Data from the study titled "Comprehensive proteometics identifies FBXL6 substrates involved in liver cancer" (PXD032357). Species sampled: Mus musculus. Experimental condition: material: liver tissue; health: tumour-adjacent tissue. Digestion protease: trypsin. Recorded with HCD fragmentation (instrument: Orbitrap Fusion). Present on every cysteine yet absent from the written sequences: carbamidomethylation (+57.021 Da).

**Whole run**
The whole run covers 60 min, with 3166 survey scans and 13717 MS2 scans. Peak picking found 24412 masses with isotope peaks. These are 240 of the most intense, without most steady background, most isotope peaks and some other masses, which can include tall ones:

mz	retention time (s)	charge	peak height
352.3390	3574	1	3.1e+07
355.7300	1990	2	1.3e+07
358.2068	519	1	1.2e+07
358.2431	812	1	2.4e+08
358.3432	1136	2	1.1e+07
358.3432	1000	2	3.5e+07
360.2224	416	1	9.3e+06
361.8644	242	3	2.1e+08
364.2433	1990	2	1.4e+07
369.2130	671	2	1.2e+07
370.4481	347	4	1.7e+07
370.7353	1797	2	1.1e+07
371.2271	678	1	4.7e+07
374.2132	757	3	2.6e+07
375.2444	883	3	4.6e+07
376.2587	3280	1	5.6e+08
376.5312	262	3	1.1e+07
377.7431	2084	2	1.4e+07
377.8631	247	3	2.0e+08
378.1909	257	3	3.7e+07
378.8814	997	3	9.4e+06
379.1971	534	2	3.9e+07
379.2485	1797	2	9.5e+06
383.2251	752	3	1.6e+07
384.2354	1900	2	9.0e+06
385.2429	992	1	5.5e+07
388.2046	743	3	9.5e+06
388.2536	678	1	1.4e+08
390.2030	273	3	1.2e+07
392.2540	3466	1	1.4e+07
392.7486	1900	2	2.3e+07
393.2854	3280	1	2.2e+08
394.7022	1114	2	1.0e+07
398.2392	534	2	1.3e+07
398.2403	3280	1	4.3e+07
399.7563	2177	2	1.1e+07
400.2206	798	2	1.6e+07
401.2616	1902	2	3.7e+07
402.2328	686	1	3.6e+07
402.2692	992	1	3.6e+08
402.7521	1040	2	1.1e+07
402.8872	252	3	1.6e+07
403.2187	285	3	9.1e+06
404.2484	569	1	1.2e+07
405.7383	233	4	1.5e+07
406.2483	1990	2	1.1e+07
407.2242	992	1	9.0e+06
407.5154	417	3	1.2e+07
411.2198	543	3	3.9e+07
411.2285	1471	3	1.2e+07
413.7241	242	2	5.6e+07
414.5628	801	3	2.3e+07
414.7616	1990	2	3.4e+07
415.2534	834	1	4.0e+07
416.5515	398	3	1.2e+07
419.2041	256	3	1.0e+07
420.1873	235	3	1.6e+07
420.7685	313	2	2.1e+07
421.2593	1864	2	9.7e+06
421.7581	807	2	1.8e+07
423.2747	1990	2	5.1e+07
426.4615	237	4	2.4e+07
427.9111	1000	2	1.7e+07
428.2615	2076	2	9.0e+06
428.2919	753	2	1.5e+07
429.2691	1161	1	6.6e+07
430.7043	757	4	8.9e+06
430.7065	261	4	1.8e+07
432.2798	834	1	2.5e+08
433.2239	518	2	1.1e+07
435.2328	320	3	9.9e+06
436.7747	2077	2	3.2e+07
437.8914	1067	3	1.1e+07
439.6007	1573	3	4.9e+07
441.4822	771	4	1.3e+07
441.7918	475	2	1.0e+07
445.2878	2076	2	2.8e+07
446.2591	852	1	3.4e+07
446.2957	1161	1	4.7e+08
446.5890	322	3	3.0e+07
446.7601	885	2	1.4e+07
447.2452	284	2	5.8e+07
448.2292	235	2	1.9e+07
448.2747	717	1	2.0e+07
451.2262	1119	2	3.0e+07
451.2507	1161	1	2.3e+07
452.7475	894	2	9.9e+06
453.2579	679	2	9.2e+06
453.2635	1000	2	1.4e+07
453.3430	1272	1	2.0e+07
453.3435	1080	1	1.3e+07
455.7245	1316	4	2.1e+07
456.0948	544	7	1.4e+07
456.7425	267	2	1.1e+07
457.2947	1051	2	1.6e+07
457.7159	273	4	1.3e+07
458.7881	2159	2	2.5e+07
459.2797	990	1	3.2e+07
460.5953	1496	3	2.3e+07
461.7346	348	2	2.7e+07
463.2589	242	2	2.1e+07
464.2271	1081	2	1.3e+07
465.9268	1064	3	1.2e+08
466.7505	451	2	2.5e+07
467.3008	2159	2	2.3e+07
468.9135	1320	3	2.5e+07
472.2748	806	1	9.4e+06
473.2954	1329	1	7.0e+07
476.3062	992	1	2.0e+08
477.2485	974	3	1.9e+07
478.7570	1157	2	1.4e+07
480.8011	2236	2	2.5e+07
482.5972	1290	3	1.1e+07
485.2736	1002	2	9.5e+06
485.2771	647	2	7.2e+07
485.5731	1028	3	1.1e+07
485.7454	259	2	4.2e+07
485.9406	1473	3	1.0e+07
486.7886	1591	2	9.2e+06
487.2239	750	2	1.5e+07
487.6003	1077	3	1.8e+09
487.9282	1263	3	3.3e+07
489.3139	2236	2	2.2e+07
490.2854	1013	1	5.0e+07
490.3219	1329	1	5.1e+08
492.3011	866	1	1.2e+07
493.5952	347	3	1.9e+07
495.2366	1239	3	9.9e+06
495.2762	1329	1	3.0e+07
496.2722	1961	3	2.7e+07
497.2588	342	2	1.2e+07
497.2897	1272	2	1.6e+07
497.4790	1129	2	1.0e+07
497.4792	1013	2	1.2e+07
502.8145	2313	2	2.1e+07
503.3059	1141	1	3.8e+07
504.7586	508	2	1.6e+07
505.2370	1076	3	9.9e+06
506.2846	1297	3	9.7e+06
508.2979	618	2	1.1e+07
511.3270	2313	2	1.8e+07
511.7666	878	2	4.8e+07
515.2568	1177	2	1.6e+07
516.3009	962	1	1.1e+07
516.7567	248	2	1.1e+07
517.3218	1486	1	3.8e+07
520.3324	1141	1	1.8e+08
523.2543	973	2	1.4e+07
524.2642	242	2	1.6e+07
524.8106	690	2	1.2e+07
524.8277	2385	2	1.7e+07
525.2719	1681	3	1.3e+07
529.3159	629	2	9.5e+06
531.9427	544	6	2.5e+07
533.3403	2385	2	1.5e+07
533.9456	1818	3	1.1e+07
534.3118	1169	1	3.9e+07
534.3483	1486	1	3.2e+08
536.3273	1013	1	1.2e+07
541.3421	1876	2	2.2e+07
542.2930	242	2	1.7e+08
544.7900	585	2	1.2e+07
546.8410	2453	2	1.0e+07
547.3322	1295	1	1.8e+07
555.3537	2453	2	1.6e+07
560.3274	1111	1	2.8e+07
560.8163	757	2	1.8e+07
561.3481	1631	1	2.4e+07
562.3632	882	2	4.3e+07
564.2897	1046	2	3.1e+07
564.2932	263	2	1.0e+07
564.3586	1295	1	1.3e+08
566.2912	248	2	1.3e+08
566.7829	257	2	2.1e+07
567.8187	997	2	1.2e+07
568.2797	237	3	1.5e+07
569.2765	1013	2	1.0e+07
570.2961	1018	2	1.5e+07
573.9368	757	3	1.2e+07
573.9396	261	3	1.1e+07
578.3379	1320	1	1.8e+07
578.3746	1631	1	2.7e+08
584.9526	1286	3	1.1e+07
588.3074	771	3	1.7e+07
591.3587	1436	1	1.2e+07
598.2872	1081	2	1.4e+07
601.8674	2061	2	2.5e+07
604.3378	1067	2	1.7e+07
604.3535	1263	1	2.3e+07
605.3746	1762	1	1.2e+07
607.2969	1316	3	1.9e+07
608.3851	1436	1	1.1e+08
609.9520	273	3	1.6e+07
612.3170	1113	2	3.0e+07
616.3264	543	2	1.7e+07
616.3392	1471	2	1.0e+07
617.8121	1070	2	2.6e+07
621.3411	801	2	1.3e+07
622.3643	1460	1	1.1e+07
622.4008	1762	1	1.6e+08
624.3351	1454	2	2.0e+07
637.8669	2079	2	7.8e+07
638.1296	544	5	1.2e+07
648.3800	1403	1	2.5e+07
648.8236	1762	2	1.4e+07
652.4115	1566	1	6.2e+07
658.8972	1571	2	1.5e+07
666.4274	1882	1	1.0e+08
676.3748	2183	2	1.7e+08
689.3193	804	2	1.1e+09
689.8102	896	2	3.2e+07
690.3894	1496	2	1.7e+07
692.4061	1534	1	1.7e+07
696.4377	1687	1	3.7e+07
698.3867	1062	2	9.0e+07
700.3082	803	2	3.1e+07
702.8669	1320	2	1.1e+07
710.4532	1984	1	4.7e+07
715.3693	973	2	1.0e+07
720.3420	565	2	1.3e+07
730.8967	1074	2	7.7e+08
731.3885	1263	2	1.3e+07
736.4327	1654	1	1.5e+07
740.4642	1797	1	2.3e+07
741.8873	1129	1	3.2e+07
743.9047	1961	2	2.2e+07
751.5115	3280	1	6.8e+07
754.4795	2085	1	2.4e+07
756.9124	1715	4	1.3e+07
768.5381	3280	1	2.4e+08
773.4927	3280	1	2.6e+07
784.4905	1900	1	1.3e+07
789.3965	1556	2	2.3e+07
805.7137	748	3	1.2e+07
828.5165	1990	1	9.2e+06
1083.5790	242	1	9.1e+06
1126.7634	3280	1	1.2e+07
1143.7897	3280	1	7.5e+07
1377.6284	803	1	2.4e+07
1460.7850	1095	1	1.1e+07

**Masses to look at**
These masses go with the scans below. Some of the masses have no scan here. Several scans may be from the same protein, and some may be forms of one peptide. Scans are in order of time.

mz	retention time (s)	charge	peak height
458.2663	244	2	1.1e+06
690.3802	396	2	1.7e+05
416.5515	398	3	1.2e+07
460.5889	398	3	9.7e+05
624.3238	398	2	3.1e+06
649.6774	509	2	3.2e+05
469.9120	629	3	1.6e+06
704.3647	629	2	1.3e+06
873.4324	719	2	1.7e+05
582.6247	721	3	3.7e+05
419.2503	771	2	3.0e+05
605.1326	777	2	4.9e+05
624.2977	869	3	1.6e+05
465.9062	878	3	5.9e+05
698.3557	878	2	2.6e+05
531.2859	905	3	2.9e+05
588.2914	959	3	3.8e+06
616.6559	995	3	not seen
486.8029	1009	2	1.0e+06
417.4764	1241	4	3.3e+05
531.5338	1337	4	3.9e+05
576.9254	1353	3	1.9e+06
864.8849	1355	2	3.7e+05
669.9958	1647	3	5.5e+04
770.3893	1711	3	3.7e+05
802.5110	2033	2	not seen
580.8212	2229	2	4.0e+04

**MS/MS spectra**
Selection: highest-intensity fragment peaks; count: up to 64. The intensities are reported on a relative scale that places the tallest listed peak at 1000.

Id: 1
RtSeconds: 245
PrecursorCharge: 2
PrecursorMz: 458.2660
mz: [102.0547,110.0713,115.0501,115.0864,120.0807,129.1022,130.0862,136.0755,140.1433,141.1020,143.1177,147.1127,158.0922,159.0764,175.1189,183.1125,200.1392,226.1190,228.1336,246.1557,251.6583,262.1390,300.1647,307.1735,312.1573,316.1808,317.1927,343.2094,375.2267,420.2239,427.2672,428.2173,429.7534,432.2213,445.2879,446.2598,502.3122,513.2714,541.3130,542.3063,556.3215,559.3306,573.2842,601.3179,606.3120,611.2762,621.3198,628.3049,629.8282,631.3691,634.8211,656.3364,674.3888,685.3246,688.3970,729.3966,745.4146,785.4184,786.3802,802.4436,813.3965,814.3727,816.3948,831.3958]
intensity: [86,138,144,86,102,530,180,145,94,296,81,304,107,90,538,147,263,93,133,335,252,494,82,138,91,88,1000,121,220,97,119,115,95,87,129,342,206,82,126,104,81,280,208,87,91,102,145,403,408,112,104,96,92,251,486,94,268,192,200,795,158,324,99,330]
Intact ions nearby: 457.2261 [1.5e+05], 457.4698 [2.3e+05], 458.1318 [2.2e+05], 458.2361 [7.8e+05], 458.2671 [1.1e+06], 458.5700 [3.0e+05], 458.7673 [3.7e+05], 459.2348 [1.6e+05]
Putative peptide: INK(gg)ALDK
How sure: 0.99
From: Myosin-9 (Myh9, Q8VDD5)
Interpreted peaks:
y1-H2O+: 129.1022
y1-NH3+: 130.0862
y1+: 147.1127
a2+: 200.1392
b2+: 228.1336
y2+: 262.1390
y3+: 375.2267
K(gg)AL internal: 427.2672
y4+: 446.2598
b4+: 541.3130
y5+: 688.3970
y6-NH3+: 785.4184
y6+: 802.4436

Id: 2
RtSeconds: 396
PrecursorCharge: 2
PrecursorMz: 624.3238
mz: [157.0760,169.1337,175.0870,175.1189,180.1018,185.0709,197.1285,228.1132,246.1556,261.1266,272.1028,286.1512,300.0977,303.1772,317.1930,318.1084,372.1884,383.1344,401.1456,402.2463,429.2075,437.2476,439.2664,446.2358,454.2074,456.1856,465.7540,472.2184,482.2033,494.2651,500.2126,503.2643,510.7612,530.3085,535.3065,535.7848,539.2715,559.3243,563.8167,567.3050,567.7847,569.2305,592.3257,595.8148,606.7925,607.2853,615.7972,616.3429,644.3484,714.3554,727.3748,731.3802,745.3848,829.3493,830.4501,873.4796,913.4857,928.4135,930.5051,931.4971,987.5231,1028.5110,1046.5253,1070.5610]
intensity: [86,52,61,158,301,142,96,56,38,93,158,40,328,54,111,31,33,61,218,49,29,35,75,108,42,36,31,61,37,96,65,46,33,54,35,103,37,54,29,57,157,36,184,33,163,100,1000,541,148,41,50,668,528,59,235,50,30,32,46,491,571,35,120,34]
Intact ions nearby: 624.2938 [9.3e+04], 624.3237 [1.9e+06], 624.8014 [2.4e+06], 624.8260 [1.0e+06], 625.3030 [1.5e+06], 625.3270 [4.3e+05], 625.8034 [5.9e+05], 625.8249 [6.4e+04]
Putative peptide: LM(ox)K(gg)EGLEAAR
How sure: 0.99
From: Betaine--homocysteine S-methyltransferase 1 (Bhmt, O35490)
Interpreted peaks:
y1+: 175.1189
b2-CH4SO+: 197.1285
y2+: 246.1556
b2+: 261.1266
y3+: 317.1930
y4-NH3+: 429.2075
b3-CH4SO+: 439.2664
y4+: 446.2358
y8++: 494.2651
b3+: 503.2643
y9-CH4SO++: 535.7848
y5+: 559.3243
y9++: 567.7847
p-CH4SO++: 592.3257
y6+: 616.3429
y7-H2O+: 727.3748
y7+: 745.3848
y8+: 987.5231
y9-CH4SO+: 1070.5610

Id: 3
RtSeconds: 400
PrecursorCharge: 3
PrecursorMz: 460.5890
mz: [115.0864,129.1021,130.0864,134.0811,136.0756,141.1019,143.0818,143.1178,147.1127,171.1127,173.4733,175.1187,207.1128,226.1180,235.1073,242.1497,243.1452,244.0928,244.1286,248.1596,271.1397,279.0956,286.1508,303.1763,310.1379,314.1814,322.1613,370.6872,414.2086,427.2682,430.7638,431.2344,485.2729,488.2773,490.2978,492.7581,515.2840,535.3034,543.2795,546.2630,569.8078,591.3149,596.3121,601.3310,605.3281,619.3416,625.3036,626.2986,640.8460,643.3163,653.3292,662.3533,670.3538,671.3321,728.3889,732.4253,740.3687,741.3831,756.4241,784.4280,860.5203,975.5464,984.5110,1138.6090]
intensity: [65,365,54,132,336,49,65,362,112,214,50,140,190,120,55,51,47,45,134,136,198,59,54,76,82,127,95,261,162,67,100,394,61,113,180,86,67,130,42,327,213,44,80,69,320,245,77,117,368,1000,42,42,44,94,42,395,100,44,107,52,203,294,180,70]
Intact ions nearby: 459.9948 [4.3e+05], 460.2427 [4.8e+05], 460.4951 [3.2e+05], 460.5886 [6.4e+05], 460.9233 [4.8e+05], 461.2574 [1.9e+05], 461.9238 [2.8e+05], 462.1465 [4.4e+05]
Putative peptide: VAAYDKLEK(gg)TK
How sure: 0.99
From: Myosin-9 (Myh9, Q8VDD5)
Interpreted peaks:
AA-CO internal: 115.0864
y1-H2O+: 129.1021
y1-NH3+: 130.0864
imm. Y: 136.0756
AA internal: 143.0818
a2+: 143.1178
y1+: 147.1127
b2+: 171.1127
AY-CO internal: 207.1128
AY internal: 235.1073
b3+: 242.1497
DK internal: 244.1286
y2+: 248.1596
YD internal: 279.0956
y6++: 430.7638
LEK(gg) internal: 485.2729
y7++: 488.2773
y3+: 490.2978
y8++: 569.8078
y4-H2O+: 601.3310
y9++: 605.3281
y4+: 619.3416
y10++: 640.8460
y5+: 732.4253
y6+: 860.5203
y7+: 975.5464
y8+: 1138.6090

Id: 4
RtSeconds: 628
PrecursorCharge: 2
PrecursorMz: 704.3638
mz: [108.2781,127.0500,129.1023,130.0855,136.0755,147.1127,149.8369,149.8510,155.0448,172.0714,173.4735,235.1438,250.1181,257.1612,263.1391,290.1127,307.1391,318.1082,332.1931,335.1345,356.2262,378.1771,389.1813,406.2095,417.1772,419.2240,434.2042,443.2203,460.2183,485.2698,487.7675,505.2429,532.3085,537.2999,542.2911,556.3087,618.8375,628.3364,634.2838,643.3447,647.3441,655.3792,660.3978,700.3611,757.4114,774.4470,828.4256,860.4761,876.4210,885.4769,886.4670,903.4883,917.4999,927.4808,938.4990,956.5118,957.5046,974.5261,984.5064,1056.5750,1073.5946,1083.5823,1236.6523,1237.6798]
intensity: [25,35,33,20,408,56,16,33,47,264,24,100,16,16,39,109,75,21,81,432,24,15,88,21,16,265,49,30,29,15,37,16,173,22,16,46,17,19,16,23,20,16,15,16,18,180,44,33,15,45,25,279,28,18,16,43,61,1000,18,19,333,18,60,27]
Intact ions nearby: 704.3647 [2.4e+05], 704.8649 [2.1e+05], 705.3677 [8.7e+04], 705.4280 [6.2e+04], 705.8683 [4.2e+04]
Putative peptide: GNYVAEK(gg)ISGQK
How sure: 0.99
From: Betaine--homocysteine S-methyltransferase 1 (Bhmt, O35490)
Interpreted peaks:
y1-H2O+: 129.1023
y1-NH3+: 130.0855
imm. Y: 136.0755
y1+: 147.1127
b2-NH3+: 155.0448
b2+: 172.0714
YV-CO internal: 235.1438
y2-H2O+: 257.1612
YV internal: 263.1391
a3+: 307.1391
b3-NH3+: 318.1082
y3+: 332.1931
b3+: 335.1345
K(gg)I internal: 356.2262
a4+: 406.2095
b4-NH3+: 417.1772
y4+: 419.2240
b4+: 434.2042
EK(gg)I internal: 485.2698
y8++: 487.7675
b5+: 505.2429
y5+: 532.3085
y9++: 537.2999
VAEK(gg) internal: 542.2911
AEK(gg)I internal: 556.3087
y10++: 618.8375
b6+: 634.2838
y6+: 774.4470
b7+: 876.4210
y7-H2O+: 885.4769
y7-NH3+: 886.4670
y7+: 903.4883
y8-H2O+: 956.5118
y8-NH3+: 957.5046
y8+: 974.5261
y9-NH3+: 1056.5750
y9+: 1073.5946
y10+: 1236.6523

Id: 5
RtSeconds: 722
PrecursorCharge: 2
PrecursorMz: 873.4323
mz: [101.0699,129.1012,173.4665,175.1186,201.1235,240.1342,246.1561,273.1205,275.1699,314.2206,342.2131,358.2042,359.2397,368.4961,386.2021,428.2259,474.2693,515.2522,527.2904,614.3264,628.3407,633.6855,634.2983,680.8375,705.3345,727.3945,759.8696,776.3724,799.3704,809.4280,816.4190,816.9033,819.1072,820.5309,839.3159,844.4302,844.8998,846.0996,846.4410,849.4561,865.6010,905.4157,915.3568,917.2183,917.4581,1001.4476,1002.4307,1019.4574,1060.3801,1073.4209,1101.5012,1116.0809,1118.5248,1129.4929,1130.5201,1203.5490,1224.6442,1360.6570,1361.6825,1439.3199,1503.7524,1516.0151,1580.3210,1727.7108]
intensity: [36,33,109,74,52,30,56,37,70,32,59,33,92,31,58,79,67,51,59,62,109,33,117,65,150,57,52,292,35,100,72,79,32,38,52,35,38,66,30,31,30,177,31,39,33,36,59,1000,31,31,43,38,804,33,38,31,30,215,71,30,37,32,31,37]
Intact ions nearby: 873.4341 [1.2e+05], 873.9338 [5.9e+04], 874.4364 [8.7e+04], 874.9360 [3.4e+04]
Putative peptide: ISGQK(gg)VNEAACDIAR
How sure: 0.99
From: Betaine--homocysteine S-methyltransferase 1 (Bhmt, O35490)
Interpreted peaks:
imm. Q: 101.0699
y1+: 175.1186
b2+: 201.1235
b3-H2O+: 240.1342
y2+: 246.1561
SGQ internal: 273.1205
y3-NH3+: 342.2131
y3+: 359.2397
b4+: 386.2021
GQK(gg) internal: 428.2259
y4+: 474.2693
GQK(gg)V internal: 527.2904
b5+: 628.3407
y5+: 634.2983
y11++: 680.8375
y6+: 705.3345
y7+: 776.3724
y8+: 905.4157
y9-H2O+: 1001.4476
y9-NH3+: 1002.4307
y9+: 1019.4574
y10-NH3+: 1101.5012
y10+: 1118.5248
y11+: 1360.6570

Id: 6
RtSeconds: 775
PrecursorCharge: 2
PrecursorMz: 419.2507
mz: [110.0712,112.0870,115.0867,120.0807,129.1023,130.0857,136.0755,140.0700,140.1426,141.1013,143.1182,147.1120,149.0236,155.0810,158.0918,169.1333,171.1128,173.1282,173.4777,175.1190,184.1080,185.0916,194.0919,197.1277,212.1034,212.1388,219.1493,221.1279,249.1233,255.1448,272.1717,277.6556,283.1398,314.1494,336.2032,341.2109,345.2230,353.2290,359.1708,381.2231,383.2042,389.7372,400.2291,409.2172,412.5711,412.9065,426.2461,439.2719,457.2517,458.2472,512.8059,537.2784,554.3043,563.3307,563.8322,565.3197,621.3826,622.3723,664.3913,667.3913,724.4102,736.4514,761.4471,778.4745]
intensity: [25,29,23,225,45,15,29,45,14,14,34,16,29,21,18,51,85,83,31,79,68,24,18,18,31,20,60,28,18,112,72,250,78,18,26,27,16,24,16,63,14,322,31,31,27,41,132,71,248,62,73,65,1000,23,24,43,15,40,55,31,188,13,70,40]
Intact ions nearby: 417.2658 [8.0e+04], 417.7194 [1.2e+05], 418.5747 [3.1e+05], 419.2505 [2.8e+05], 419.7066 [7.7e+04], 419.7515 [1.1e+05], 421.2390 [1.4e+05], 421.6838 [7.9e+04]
Putative peptide: LGLPGQPR
How sure: 0.99
From: Mitochondrial amidoxime reducing component 2 (Mtarc2, Q922Q1)
Interpreted peaks:
imm. R-NH3: 112.0870
a2+: 143.1182
PG internal: 155.0810
y1-NH3+: 158.0918
b2+: 171.1128
y1+: 175.1190
y2-NH3+: 255.1448
y2+: 272.1717
y5++: 277.6556
PGQ internal: 283.1398
y3-NH3+: 383.2042
y3+: 400.2291
y4+: 457.2517
y5-NH3+: 537.2784
y5+: 554.3043
y6+: 667.3913
y7+: 724.4102

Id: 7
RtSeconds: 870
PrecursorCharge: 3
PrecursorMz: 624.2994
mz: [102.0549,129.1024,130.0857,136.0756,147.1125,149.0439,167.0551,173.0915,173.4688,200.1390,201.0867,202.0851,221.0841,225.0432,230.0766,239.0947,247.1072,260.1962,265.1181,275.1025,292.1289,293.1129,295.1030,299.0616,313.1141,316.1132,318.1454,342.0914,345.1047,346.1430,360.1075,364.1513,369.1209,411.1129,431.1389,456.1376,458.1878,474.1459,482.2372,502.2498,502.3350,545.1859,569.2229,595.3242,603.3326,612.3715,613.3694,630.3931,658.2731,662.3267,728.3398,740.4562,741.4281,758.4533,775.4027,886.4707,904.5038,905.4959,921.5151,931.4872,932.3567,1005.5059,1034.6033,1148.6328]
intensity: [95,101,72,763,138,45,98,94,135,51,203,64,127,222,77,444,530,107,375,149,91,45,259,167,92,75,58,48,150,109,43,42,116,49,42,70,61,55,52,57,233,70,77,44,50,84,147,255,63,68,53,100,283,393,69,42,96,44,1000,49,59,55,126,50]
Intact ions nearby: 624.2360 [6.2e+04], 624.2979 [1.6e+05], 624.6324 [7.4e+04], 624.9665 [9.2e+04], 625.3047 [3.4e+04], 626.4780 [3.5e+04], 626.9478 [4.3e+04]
Putative peptide: EYAEDDNIYQQK(gg)IK
How sure: 0.99
From: Ubiquitin thioesterase OTUB1 (Otub1, Q7TQI3)
Interpreted peaks:
a1+: 102.0549
y1-H2O+: 129.1024
y1-NH3+: 130.0857
imm. Y: 136.0756
y1+: 147.1125
AE-CO internal: 173.0915
AE internal: 201.0867
DN internal: 230.0766
y2+: 260.1962
a2+: 265.1181
b2-H2O+: 275.1025
YQ internal: 292.1289
b2+: 293.1129
AED internal: 316.1132
DDN internal: 345.1047
b3-H2O+: 346.1430
b3+: 364.1513
AEDD internal: 431.1389
DDNI internal: 458.1878
EDDN internal: 474.1459
y3+: 502.3350
y4-NH3+: 613.3694
y4+: 630.3931
YQQK(gg) internal: 662.3267
y5-NH3+: 741.4281
y5+: 758.4533
y6+: 921.5151
b8-H2O+: 932.3567
y7+: 1034.6033
y8+: 1148.6328

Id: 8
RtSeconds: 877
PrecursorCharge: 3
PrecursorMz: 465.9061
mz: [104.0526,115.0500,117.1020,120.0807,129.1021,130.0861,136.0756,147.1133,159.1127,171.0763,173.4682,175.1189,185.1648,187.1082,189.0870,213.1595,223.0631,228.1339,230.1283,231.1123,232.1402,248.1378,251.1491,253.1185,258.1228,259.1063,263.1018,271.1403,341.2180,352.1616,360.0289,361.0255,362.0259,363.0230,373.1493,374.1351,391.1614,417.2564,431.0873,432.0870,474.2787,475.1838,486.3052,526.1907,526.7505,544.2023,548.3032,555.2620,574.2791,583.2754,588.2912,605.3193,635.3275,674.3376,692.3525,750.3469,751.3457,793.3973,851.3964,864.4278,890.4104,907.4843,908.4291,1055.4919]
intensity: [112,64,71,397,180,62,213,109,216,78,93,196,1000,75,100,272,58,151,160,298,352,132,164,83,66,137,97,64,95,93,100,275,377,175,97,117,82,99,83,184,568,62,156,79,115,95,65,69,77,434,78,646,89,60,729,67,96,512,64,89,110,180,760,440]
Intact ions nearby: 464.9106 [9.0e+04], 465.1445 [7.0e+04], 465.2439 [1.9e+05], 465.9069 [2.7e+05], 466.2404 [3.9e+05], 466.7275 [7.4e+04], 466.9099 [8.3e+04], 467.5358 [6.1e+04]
Putative peptide: LVQFDTSMK(gg)GR
How sure: 0.99
From: Mitochondrial amidoxime reducing component 2 (Mtarc2, Q922Q1)
Interpreted peaks:
imm. M: 104.0526
imm. F: 120.0807
TS-H2O internal: 171.0763
y1+: 175.1189
a2+: 185.1648
TS internal: 189.0870
b2+: 213.1595
VQ internal: 228.1339
y2+: 232.1402
FD internal: 263.1018
b3+: 341.2180
QFD internal: 391.1614
y3+: 474.2787
b9-NH3++: 574.2791
y9-H2O++: 583.2754
y4-NH3+: 588.2912
y4+: 605.3193
y5-H2O+: 674.3376
y5+: 692.3525
y6+: 793.3973
y7-H2O+: 890.4104
y7+: 908.4291
y8+: 1055.4919

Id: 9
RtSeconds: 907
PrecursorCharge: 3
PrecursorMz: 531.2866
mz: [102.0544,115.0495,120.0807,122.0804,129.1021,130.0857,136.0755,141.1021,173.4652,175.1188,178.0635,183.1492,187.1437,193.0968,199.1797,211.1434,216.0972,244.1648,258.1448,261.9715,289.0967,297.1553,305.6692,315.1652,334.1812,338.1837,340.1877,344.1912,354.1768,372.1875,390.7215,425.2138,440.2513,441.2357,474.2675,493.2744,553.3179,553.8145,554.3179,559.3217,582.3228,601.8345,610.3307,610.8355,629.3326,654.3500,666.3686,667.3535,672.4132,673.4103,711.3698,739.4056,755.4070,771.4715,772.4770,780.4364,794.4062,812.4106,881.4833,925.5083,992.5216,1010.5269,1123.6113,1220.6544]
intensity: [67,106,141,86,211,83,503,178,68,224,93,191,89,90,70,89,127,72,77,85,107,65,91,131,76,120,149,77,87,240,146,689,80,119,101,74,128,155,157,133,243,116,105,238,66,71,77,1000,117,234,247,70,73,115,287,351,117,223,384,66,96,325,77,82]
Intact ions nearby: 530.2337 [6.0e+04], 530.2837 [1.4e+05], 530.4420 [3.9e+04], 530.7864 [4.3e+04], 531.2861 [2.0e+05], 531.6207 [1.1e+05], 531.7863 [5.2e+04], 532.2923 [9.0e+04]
Putative peptide: no reliable match

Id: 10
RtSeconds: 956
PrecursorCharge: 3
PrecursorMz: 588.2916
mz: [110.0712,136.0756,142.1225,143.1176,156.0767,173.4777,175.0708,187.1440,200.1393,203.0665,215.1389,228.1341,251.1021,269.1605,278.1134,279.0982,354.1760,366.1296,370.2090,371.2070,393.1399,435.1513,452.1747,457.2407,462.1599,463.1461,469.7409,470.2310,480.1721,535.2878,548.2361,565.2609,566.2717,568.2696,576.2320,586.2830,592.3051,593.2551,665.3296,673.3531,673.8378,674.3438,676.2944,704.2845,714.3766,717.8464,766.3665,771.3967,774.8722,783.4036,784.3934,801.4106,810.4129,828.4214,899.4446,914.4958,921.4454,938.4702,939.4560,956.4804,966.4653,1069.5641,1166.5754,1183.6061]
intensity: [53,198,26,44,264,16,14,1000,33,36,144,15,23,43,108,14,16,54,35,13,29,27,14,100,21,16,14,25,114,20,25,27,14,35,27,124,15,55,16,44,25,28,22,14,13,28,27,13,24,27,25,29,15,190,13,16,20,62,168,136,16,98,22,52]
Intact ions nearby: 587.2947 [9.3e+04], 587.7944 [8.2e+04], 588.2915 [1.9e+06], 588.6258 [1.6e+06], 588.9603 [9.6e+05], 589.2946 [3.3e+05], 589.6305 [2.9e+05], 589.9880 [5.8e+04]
Putative peptide: no confident match

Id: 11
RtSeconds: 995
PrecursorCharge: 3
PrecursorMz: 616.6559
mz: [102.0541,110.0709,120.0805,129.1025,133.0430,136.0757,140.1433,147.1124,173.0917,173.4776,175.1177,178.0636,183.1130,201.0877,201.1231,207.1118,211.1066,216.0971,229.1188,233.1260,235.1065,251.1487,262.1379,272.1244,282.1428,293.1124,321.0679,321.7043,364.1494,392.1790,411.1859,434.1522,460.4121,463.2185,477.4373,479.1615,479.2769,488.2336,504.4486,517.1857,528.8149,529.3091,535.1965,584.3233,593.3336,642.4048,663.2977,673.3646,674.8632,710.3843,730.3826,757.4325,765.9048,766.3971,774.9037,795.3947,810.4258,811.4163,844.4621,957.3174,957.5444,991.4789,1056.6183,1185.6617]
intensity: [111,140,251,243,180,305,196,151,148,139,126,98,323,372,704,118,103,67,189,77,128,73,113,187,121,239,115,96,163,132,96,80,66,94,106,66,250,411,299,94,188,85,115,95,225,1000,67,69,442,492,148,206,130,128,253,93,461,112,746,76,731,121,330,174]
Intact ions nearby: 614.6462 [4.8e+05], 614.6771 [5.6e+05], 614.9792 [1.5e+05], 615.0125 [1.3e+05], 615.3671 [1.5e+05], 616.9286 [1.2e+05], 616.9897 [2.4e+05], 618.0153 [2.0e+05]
Putative peptide: EVAEAYEVLSDPK(gg)KR
How sure: 0.60
Competing matches: EVAEAYEVLSDPKK(gg)R [0.35]
Too few site-determining ions to place the modification firmly.
From: DnaJ homolog subfamily B member 4 (Dnajb4, Q9D832)
Interpreted peaks for the leading candidate:
a1+: 102.0541
imm. Y: 136.0757
AE-CO internal: 173.0917
y1+: 175.1177
AE internal: 201.0877
a2+: 201.1231
AY-CO internal: 207.1118
b2-H2O+: 211.1066
b2+: 229.1188
AY internal: 235.1065
AEA internal: 272.1244
b3-H2O+: 282.1428
YE internal: 293.1124
y4++: 321.7043
EAY internal: 364.1494
YEV internal: 392.1790
b4-H2O+: 411.1859
AYEV internal: 463.2185
y7++: 479.2769
y8++: 528.8149
y9-H2O++: 584.3233
y9++: 593.3336
y4+: 642.4048
b6+: 663.2977
y10++: 674.8632
y11++: 710.3843
y5+: 757.4325
y12-H2O++: 765.9048
y12-NH3++: 766.3971
y12++: 774.9037
y13++: 810.4258
y6+: 844.4621
y7+: 957.5444
y8+: 1056.6183
y9+: 1185.6617

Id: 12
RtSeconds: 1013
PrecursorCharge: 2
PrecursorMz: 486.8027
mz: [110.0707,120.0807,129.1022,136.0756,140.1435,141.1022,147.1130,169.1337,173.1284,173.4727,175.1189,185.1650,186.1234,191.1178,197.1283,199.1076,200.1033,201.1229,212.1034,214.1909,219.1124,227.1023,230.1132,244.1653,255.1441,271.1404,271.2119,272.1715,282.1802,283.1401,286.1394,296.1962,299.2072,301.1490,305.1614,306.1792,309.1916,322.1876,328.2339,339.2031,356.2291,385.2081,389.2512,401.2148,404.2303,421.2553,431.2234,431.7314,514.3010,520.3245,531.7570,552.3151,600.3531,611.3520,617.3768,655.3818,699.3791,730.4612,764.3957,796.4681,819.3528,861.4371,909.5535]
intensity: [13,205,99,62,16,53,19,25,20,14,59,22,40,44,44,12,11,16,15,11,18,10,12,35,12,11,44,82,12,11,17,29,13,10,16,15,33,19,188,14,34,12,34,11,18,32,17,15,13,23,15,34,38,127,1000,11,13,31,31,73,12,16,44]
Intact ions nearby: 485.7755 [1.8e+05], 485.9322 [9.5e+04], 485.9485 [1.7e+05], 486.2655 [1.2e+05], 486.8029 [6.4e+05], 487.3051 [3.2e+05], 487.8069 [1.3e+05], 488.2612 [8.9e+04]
Putative peptide: K(gg)IPVVFR
How sure: 0.99
From: S-formylglutathione hydrolase (Esd, Q9R0P3)
Interpreted peaks:
imm. F: 120.0807
PV-CO internal: 169.1337
y1+: 175.1189
PV internal: 197.1283
PVV internal: 296.1962
y2-NH3+: 305.1614
y5++: 309.1916
y2+: 322.1876
a2+: 328.2339
b2-NH3+: 339.2031
b2+: 356.2291
y3-NH3+: 404.2303
y3+: 421.2553
y4+: 520.3245
y5-NH3+: 600.3531
y5+: 617.3768
y6+: 730.4612

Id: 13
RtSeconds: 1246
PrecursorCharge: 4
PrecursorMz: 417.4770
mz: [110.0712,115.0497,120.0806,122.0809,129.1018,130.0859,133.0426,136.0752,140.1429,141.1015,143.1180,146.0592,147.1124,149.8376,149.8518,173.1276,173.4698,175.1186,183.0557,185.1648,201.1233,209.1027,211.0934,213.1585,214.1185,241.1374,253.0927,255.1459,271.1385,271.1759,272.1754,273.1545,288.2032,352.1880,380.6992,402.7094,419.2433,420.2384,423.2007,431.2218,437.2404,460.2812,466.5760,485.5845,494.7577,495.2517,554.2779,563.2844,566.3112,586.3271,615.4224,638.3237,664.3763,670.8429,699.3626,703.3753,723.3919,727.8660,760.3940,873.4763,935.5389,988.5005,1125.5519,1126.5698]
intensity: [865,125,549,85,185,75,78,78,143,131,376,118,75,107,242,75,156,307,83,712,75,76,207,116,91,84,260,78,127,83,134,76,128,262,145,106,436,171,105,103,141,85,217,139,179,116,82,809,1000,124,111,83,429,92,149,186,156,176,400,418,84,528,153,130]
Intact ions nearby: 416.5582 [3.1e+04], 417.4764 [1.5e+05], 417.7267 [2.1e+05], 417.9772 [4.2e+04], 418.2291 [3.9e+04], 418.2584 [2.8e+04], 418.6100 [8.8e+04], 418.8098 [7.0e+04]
Putative peptide: VISK(gg)HDLGHFMLR
How sure: 0.99
From: Flavin reductase (NADPH) (Blvrb, Q923D2)
Interpreted peaks:
imm. H: 110.0712
imm. F: 120.0806
IS-CO internal: 173.1276
y1+: 175.1186
a2+: 185.1648
IS internal: 201.1233
b2+: 213.1585
HD internal: 253.0927
y2-NH3+: 271.1759
y2+: 288.2032
y5++: 352.1880
y6++: 380.6992
y3+: 419.2433
HDLG internal: 423.2007
y7++: 437.2404
y11+++: 485.5845
y8++: 494.7577
y9-H2O++: 554.2779
y9++: 563.2844
y4+: 566.3112
y5+: 703.3753
y11++: 727.8660
y6+: 760.3940
y7+: 873.4763
y8+: 988.5005
y9+: 1125.5519

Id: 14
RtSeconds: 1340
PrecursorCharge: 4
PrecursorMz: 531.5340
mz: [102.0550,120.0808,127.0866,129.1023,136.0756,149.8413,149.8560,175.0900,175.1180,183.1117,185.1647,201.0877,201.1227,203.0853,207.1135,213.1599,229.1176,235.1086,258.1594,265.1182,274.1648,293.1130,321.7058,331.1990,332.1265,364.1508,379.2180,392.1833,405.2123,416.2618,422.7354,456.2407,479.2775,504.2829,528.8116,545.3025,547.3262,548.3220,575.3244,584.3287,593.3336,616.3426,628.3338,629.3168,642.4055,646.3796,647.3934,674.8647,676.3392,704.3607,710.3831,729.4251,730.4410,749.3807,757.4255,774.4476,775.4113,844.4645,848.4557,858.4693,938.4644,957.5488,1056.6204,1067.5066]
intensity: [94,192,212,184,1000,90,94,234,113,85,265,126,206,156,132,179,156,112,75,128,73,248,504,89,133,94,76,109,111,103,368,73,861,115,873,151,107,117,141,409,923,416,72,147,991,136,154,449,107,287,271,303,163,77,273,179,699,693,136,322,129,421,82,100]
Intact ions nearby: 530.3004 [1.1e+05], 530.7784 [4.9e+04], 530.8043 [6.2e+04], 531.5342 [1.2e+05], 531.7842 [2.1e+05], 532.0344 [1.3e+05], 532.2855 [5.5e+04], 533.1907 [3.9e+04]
Putative peptide: FKEVAEAYEVLSDPK(gg)KR
How sure: 0.50
Competing matches: FKEVAEAYEVLSDPKK(gg)R [0.45]
Too few site-determining ions to place the modification firmly.
From: DnaJ homolog subfamily B member 4 (Dnajb4, Q9D832)
Interpreted peaks for the leading candidate:
imm. E: 102.0550
imm. F: 120.0808
imm. Y: 136.0756
y1+: 175.1180
LS-H2O internal: 183.1117
VL-CO internal: 185.1647
AE internal: 201.0877
LS internal: 201.1227
AY-CO internal: 207.1135
VL internal: 213.1599
EV internal: 229.1176
AY internal: 235.1086
b2-H2O+: 258.1594
YE-CO internal: 265.1182
YE internal: 293.1130
y4++: 321.7058
EAY internal: 364.1508
y5++: 379.2180
YEV internal: 392.1833
b3+: 405.2123
y6++: 422.7354
y7++: 479.2775
b4+: 504.2829
y8++: 528.8116
a5+: 547.3262
b5+: 575.3244
y9-H2O++: 584.3287
y9++: 593.3336
y4+: 642.4055
y10++: 674.8647
b6+: 704.3607
y11++: 710.3831
y5+: 757.4255
y6+: 844.4645
b8+: 938.4644
y7+: 957.5488
y8+: 1056.6204
b9+: 1067.5066
Probably co-isolated: AMEIAEALGR/2 at m/z 530.78, with b2+ 203.0853, b3+ 332.1265, y4+ 416.2618, y5+ 545.3025, y6+ 616.3426, y7+ 729.4251, y8+ 858.4693

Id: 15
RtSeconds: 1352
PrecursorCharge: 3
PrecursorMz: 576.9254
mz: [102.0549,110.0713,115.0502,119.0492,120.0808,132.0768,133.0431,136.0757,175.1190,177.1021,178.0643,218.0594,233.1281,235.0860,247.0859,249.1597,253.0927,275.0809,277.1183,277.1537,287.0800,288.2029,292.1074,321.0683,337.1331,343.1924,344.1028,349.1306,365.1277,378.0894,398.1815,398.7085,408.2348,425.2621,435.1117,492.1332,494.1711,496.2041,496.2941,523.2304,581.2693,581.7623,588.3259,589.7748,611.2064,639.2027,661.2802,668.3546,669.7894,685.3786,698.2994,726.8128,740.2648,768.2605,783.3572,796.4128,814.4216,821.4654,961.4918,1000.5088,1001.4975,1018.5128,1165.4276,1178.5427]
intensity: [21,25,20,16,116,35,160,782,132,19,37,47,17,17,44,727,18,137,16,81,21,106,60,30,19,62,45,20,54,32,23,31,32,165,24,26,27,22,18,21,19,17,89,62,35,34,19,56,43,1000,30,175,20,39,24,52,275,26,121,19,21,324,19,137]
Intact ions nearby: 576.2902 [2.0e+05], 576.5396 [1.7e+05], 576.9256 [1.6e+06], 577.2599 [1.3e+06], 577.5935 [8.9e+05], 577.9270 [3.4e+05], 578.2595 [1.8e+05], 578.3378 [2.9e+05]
Putative peptide: YIGGCCGFEPYHIR
How sure: 0.99
From: Betaine--homocysteine S-methyltransferase 1 (Bhmt, O35490) (or a close relative)
Interpreted peaks:
imm. E: 102.0549
imm. H: 110.0713
GG internal: 115.0502
imm. F: 120.0808
imm. C(cam): 133.0431
imm. Y: 136.0757
y1+: 175.1190
GC internal: 218.0594
a2+: 249.1597
GGC internal: 275.0809
FE internal: 277.1183
b2+: 277.1537
y2+: 288.2029
CC internal: 321.0683
y5++: 343.1924
CGF internal: 365.1277
GCC internal: 378.0894
PYH internal: 398.1815
y6-H2O++: 398.7085
y3-NH3+: 408.2348
y3+: 425.2621
GGCC internal: 435.1117
CGFE internal: 494.1711
y4+: 588.3259
y9++: 589.7748
y10-NH3++: 661.2802
y5-NH3+: 668.3546
y10++: 669.7894
y5+: 685.3786
y11++: 698.2994
y12++: 726.8128
y13++: 783.3572
y6-H2O+: 796.4128
y6+: 814.4216
y7+: 961.4918
y8-H2O+: 1000.5088
y8+: 1018.5128
y9+: 1178.5427

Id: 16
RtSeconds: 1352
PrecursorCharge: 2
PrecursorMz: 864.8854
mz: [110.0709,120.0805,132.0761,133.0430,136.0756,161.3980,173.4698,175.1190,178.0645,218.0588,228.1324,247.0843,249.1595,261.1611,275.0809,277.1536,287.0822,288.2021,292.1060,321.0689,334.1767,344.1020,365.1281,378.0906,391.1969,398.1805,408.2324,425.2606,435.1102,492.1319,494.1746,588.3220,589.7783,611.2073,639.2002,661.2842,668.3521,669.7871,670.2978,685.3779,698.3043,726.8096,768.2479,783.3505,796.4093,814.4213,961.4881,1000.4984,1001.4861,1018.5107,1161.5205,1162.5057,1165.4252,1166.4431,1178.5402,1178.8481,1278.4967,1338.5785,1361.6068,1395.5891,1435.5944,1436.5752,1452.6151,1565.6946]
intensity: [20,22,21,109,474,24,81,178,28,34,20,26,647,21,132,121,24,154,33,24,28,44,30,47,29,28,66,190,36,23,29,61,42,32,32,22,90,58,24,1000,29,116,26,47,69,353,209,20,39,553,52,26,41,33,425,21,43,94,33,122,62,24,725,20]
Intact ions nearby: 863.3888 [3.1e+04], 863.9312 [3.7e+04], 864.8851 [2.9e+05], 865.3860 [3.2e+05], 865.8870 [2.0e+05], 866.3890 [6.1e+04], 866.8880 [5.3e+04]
Same neutral mass as scan 15, at another charge and at about the same time. The peaks in common include that scan's y7+, y8+, y9+, y9++, y10++, y11++, y12++ and y13++.
Putative peptide: YIGGCCGFEPYHIR
How sure: 0.99
From: Betaine--homocysteine S-methyltransferase 1 (Bhmt, O35490) (or a close relative)
Interpreted peaks:
imm. H: 110.0709
imm. F: 120.0805
imm. C(cam): 133.0430
imm. Y: 136.0756
y1+: 175.1190
GC internal: 218.0588
IGG internal: 228.1324
a2+: 249.1595
GGC internal: 275.0809
b2+: 277.1536
y2+: 288.2021
CC internal: 321.0689
b3+: 334.1767
CGF internal: 365.1281
GCC internal: 378.0906
b4+: 391.1969
PYH internal: 398.1805
y3-NH3+: 408.2324
y3+: 425.2606
GGCC internal: 435.1102
y4+: 588.3220
y9++: 589.7783
y10-NH3++: 661.2842
y5-NH3+: 668.3521
y10++: 669.7871
y5+: 685.3779
y11++: 698.3043
y12++: 726.8096
y13++: 783.3505
y6-H2O+: 796.4093
y6+: 814.4213
y7+: 961.4881
y8-H2O+: 1000.4984
y8-NH3+: 1001.4861
y8+: 1018.5107
y9-NH3+: 1161.5205
y9+: 1178.5402
y10+: 1338.5785
y11+: 1395.5891
y12-NH3+: 1435.5944
y12+: 1452.6151
y13+: 1565.6946

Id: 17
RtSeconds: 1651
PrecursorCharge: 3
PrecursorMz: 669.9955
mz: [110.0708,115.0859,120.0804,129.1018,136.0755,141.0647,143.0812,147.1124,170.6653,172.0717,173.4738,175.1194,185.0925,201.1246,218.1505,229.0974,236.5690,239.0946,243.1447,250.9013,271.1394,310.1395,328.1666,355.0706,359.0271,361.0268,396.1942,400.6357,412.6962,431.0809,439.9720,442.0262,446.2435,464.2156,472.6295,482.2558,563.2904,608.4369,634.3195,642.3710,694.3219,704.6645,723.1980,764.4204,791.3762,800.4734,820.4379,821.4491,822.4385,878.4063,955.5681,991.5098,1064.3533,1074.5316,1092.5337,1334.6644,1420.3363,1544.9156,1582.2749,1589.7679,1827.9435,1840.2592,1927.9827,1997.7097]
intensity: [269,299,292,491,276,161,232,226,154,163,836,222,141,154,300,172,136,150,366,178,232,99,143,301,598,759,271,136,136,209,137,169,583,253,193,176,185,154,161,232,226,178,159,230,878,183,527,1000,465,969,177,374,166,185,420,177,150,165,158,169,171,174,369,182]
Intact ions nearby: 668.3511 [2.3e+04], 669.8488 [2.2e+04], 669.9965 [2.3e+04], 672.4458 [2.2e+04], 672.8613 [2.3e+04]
Putative peptide: AASDELSK(gg)TISPMVMDAK
How sure: 0.99
From: Vinculin (Vcl, Q64727)
Interpreted peaks:
a2+: 115.0859
y1-H2O+: 129.1018
b2+: 143.0812
y1+: 147.1124
y2-NH3+: 201.1246
y2+: 218.1505
PMV internal: 328.1666
y7++: 396.1942
y4+: 464.2156
y5+: 563.2904
y6+: 694.3219
y7+: 791.3762
y8+: 878.4063
y9+: 991.5098
y10-H2O+: 1074.5316
y10+: 1092.5337
y11+: 1334.6644

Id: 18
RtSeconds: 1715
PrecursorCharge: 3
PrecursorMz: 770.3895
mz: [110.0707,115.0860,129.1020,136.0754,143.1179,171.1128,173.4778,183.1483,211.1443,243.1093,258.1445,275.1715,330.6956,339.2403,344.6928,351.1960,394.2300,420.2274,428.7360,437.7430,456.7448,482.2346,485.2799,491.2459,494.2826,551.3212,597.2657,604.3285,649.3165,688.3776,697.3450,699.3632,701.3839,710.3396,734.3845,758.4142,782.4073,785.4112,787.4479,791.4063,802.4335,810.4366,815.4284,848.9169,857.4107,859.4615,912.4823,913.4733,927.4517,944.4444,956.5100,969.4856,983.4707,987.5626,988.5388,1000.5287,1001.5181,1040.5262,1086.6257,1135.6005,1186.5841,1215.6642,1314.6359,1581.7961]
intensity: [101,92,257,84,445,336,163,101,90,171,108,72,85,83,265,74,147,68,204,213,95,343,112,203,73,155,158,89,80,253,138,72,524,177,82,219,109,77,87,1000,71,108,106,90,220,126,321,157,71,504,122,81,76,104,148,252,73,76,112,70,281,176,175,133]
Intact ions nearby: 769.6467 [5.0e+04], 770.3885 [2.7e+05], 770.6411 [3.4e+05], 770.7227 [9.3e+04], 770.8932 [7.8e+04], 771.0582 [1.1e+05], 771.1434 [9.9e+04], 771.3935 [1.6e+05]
Putative peptide: AVAGNISDPGLQK(gg)SFLDSGYR
How sure: 0.99
From: Vinculin (Vcl, Q64727)
Interpreted peaks:
imm. Y: 136.0754
a2+: 143.1179
b2+: 171.1128
AGN internal: 243.1093
y4+: 482.2346
y5+: 597.2657
y10-NH3++: 649.3165
y6+: 710.3396
y13-H2O++: 782.4073
y13++: 791.4063
y14++: 848.9169
y7+: 857.4107
y8+: 944.4444
y9+: 1186.5841
y10+: 1314.6359
y13+: 1581.7961

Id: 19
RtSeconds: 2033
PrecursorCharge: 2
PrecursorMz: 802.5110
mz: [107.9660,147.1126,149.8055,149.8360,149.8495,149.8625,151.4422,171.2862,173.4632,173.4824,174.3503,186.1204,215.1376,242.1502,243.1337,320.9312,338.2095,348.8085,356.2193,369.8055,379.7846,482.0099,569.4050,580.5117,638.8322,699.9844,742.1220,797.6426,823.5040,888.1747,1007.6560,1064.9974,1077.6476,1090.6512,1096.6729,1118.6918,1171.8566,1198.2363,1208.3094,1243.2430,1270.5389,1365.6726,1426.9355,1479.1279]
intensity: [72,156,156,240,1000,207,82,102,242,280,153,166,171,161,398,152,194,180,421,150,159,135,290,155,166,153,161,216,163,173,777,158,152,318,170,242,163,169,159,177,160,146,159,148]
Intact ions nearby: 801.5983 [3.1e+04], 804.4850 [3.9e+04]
Putative peptide: ELLLQPVK(gg)PIVLK
How sure: 0.90
From: Cytochrome P450 3A16 (Cyp3a16, Q64481)
Interpreted peaks:
y1+: 147.1126
a2+: 215.1376
b2+: 243.1337
b3-H2O+: 338.2095
b3+: 356.2193
y5+: 569.4050
y8+: 1007.6560
y9-NH3+: 1118.6918

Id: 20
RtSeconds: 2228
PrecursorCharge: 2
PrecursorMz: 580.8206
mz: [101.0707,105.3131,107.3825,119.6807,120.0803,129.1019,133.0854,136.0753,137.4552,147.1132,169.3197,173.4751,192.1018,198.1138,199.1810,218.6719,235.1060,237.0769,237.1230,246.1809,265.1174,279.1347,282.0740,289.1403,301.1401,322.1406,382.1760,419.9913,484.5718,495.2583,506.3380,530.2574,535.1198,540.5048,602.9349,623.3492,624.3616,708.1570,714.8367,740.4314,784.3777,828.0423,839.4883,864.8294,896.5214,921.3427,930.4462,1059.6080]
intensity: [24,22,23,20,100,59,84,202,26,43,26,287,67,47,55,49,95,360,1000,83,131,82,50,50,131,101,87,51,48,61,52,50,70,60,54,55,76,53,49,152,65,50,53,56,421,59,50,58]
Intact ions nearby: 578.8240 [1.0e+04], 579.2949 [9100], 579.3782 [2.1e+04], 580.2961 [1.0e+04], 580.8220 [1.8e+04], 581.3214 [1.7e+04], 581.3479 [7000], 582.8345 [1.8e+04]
Putative peptide: TYGVSFFLVK
How sure: 0.99
From: Talin-1 (Tln1, P26039) (or a close relative)
Interpreted peaks:
imm. F: 120.0803
y1-H2O+: 129.1019
imm. Y: 136.0753
y1+: 147.1132
SF internal: 235.1060
a2+: 237.1230
y2+: 246.1809
b2+: 265.1174
b3+: 322.1406
SFF internal: 382.1760
SFFL internal: 495.2583
y4+: 506.3380
y6+: 740.4314
b7-H2O+: 784.3777
y7+: 839.4883
y8+: 896.5214
y9+: 1059.6080

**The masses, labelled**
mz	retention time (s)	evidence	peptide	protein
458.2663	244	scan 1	INK(gg)ALDK	Myh9
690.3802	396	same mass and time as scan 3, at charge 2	VAAYDKLEK(gg)TK	Myh9
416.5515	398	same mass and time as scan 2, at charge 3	LM(ox)K(gg)EGLEAAR	Bhmt
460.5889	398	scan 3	VAAYDKLEK(gg)TK	Myh9
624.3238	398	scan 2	LM(ox)K(gg)EGLEAAR	Bhmt
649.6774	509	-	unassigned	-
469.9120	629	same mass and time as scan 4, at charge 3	GNYVAEK(gg)ISGQK	Bhmt
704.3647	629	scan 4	GNYVAEK(gg)ISGQK	Bhmt
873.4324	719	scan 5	ISGQK(gg)VNEAACDIAR	Bhmt
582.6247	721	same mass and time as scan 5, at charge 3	ISGQK(gg)VNEAACDIAR	Bhmt
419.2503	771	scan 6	LGLPGQPR	Mtarc2
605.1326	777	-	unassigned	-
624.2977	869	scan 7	EYAEDDNIYQQK(gg)IK	Otub1
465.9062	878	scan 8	LVQFDTSMK(gg)GR	Mtarc2
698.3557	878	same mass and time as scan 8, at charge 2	LVQFDTSMK(gg)GR	Mtarc2
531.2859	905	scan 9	unassigned	-
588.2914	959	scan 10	unassigned	-
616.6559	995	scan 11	EVAEAYEVLSDPK(gg)KR (site uncertain)	Dnajb4
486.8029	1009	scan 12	K(gg)IPVVFR	Esd
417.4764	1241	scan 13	VISK(gg)HDLGHFMLR	Blvrb
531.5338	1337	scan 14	FKEVAEAYEVLSDPK(gg)KR (site uncertain)	Dnajb4
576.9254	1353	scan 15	YIGGCCGFEPYHIR	Bhmt (or a close relative)
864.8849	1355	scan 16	YIGGCCGFEPYHIR	Bhmt (or a close relative)
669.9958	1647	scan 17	AASDELSK(gg)TISPMVMDAK	Vcl
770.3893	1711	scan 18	AVAGNISDPGLQK(gg)SFLDSGYR	Vcl
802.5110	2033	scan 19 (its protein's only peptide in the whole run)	ELLLQPVK(gg)PIVLK	Cyp3a16 (rests on one peptide)
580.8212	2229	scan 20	TYGVSFFLVK	Tln1 (or a close relative)

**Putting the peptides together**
- Scans 1 and 3: 2 peptides of Myosin-9 (Myh9, Q8VDD5). These scans cover residues 433-439 and 1405-1415 of its 1960 residues.
- Scans 2, 4, 5, 15 and 16: 4 peptides of Betaine--homocysteine S-methyltransferase 1 (Bhmt, O35490). These scans cover residues 87-108, 230-239 and 295-308 of its 407 residues. 1 of the peptides could also come from a close relative.
- Scans 6 and 8: 2 peptides of Mitochondrial amidoxime reducing component 2 (Mtarc2, Q922Q1). These scans cover residues 12-19 and 179-189 of its 338 residues.
- Scans 11 and 14: 2 peptides of DnaJ homolog subfamily B member 4 (Dnajb4, Q9D832). These scans cover residues 45-61 of its 337 residues.
- Scans 17 and 18: 2 peptides of Vinculin (Vcl, Q64727). These scans cover residues 785-823 of its 1066 residues.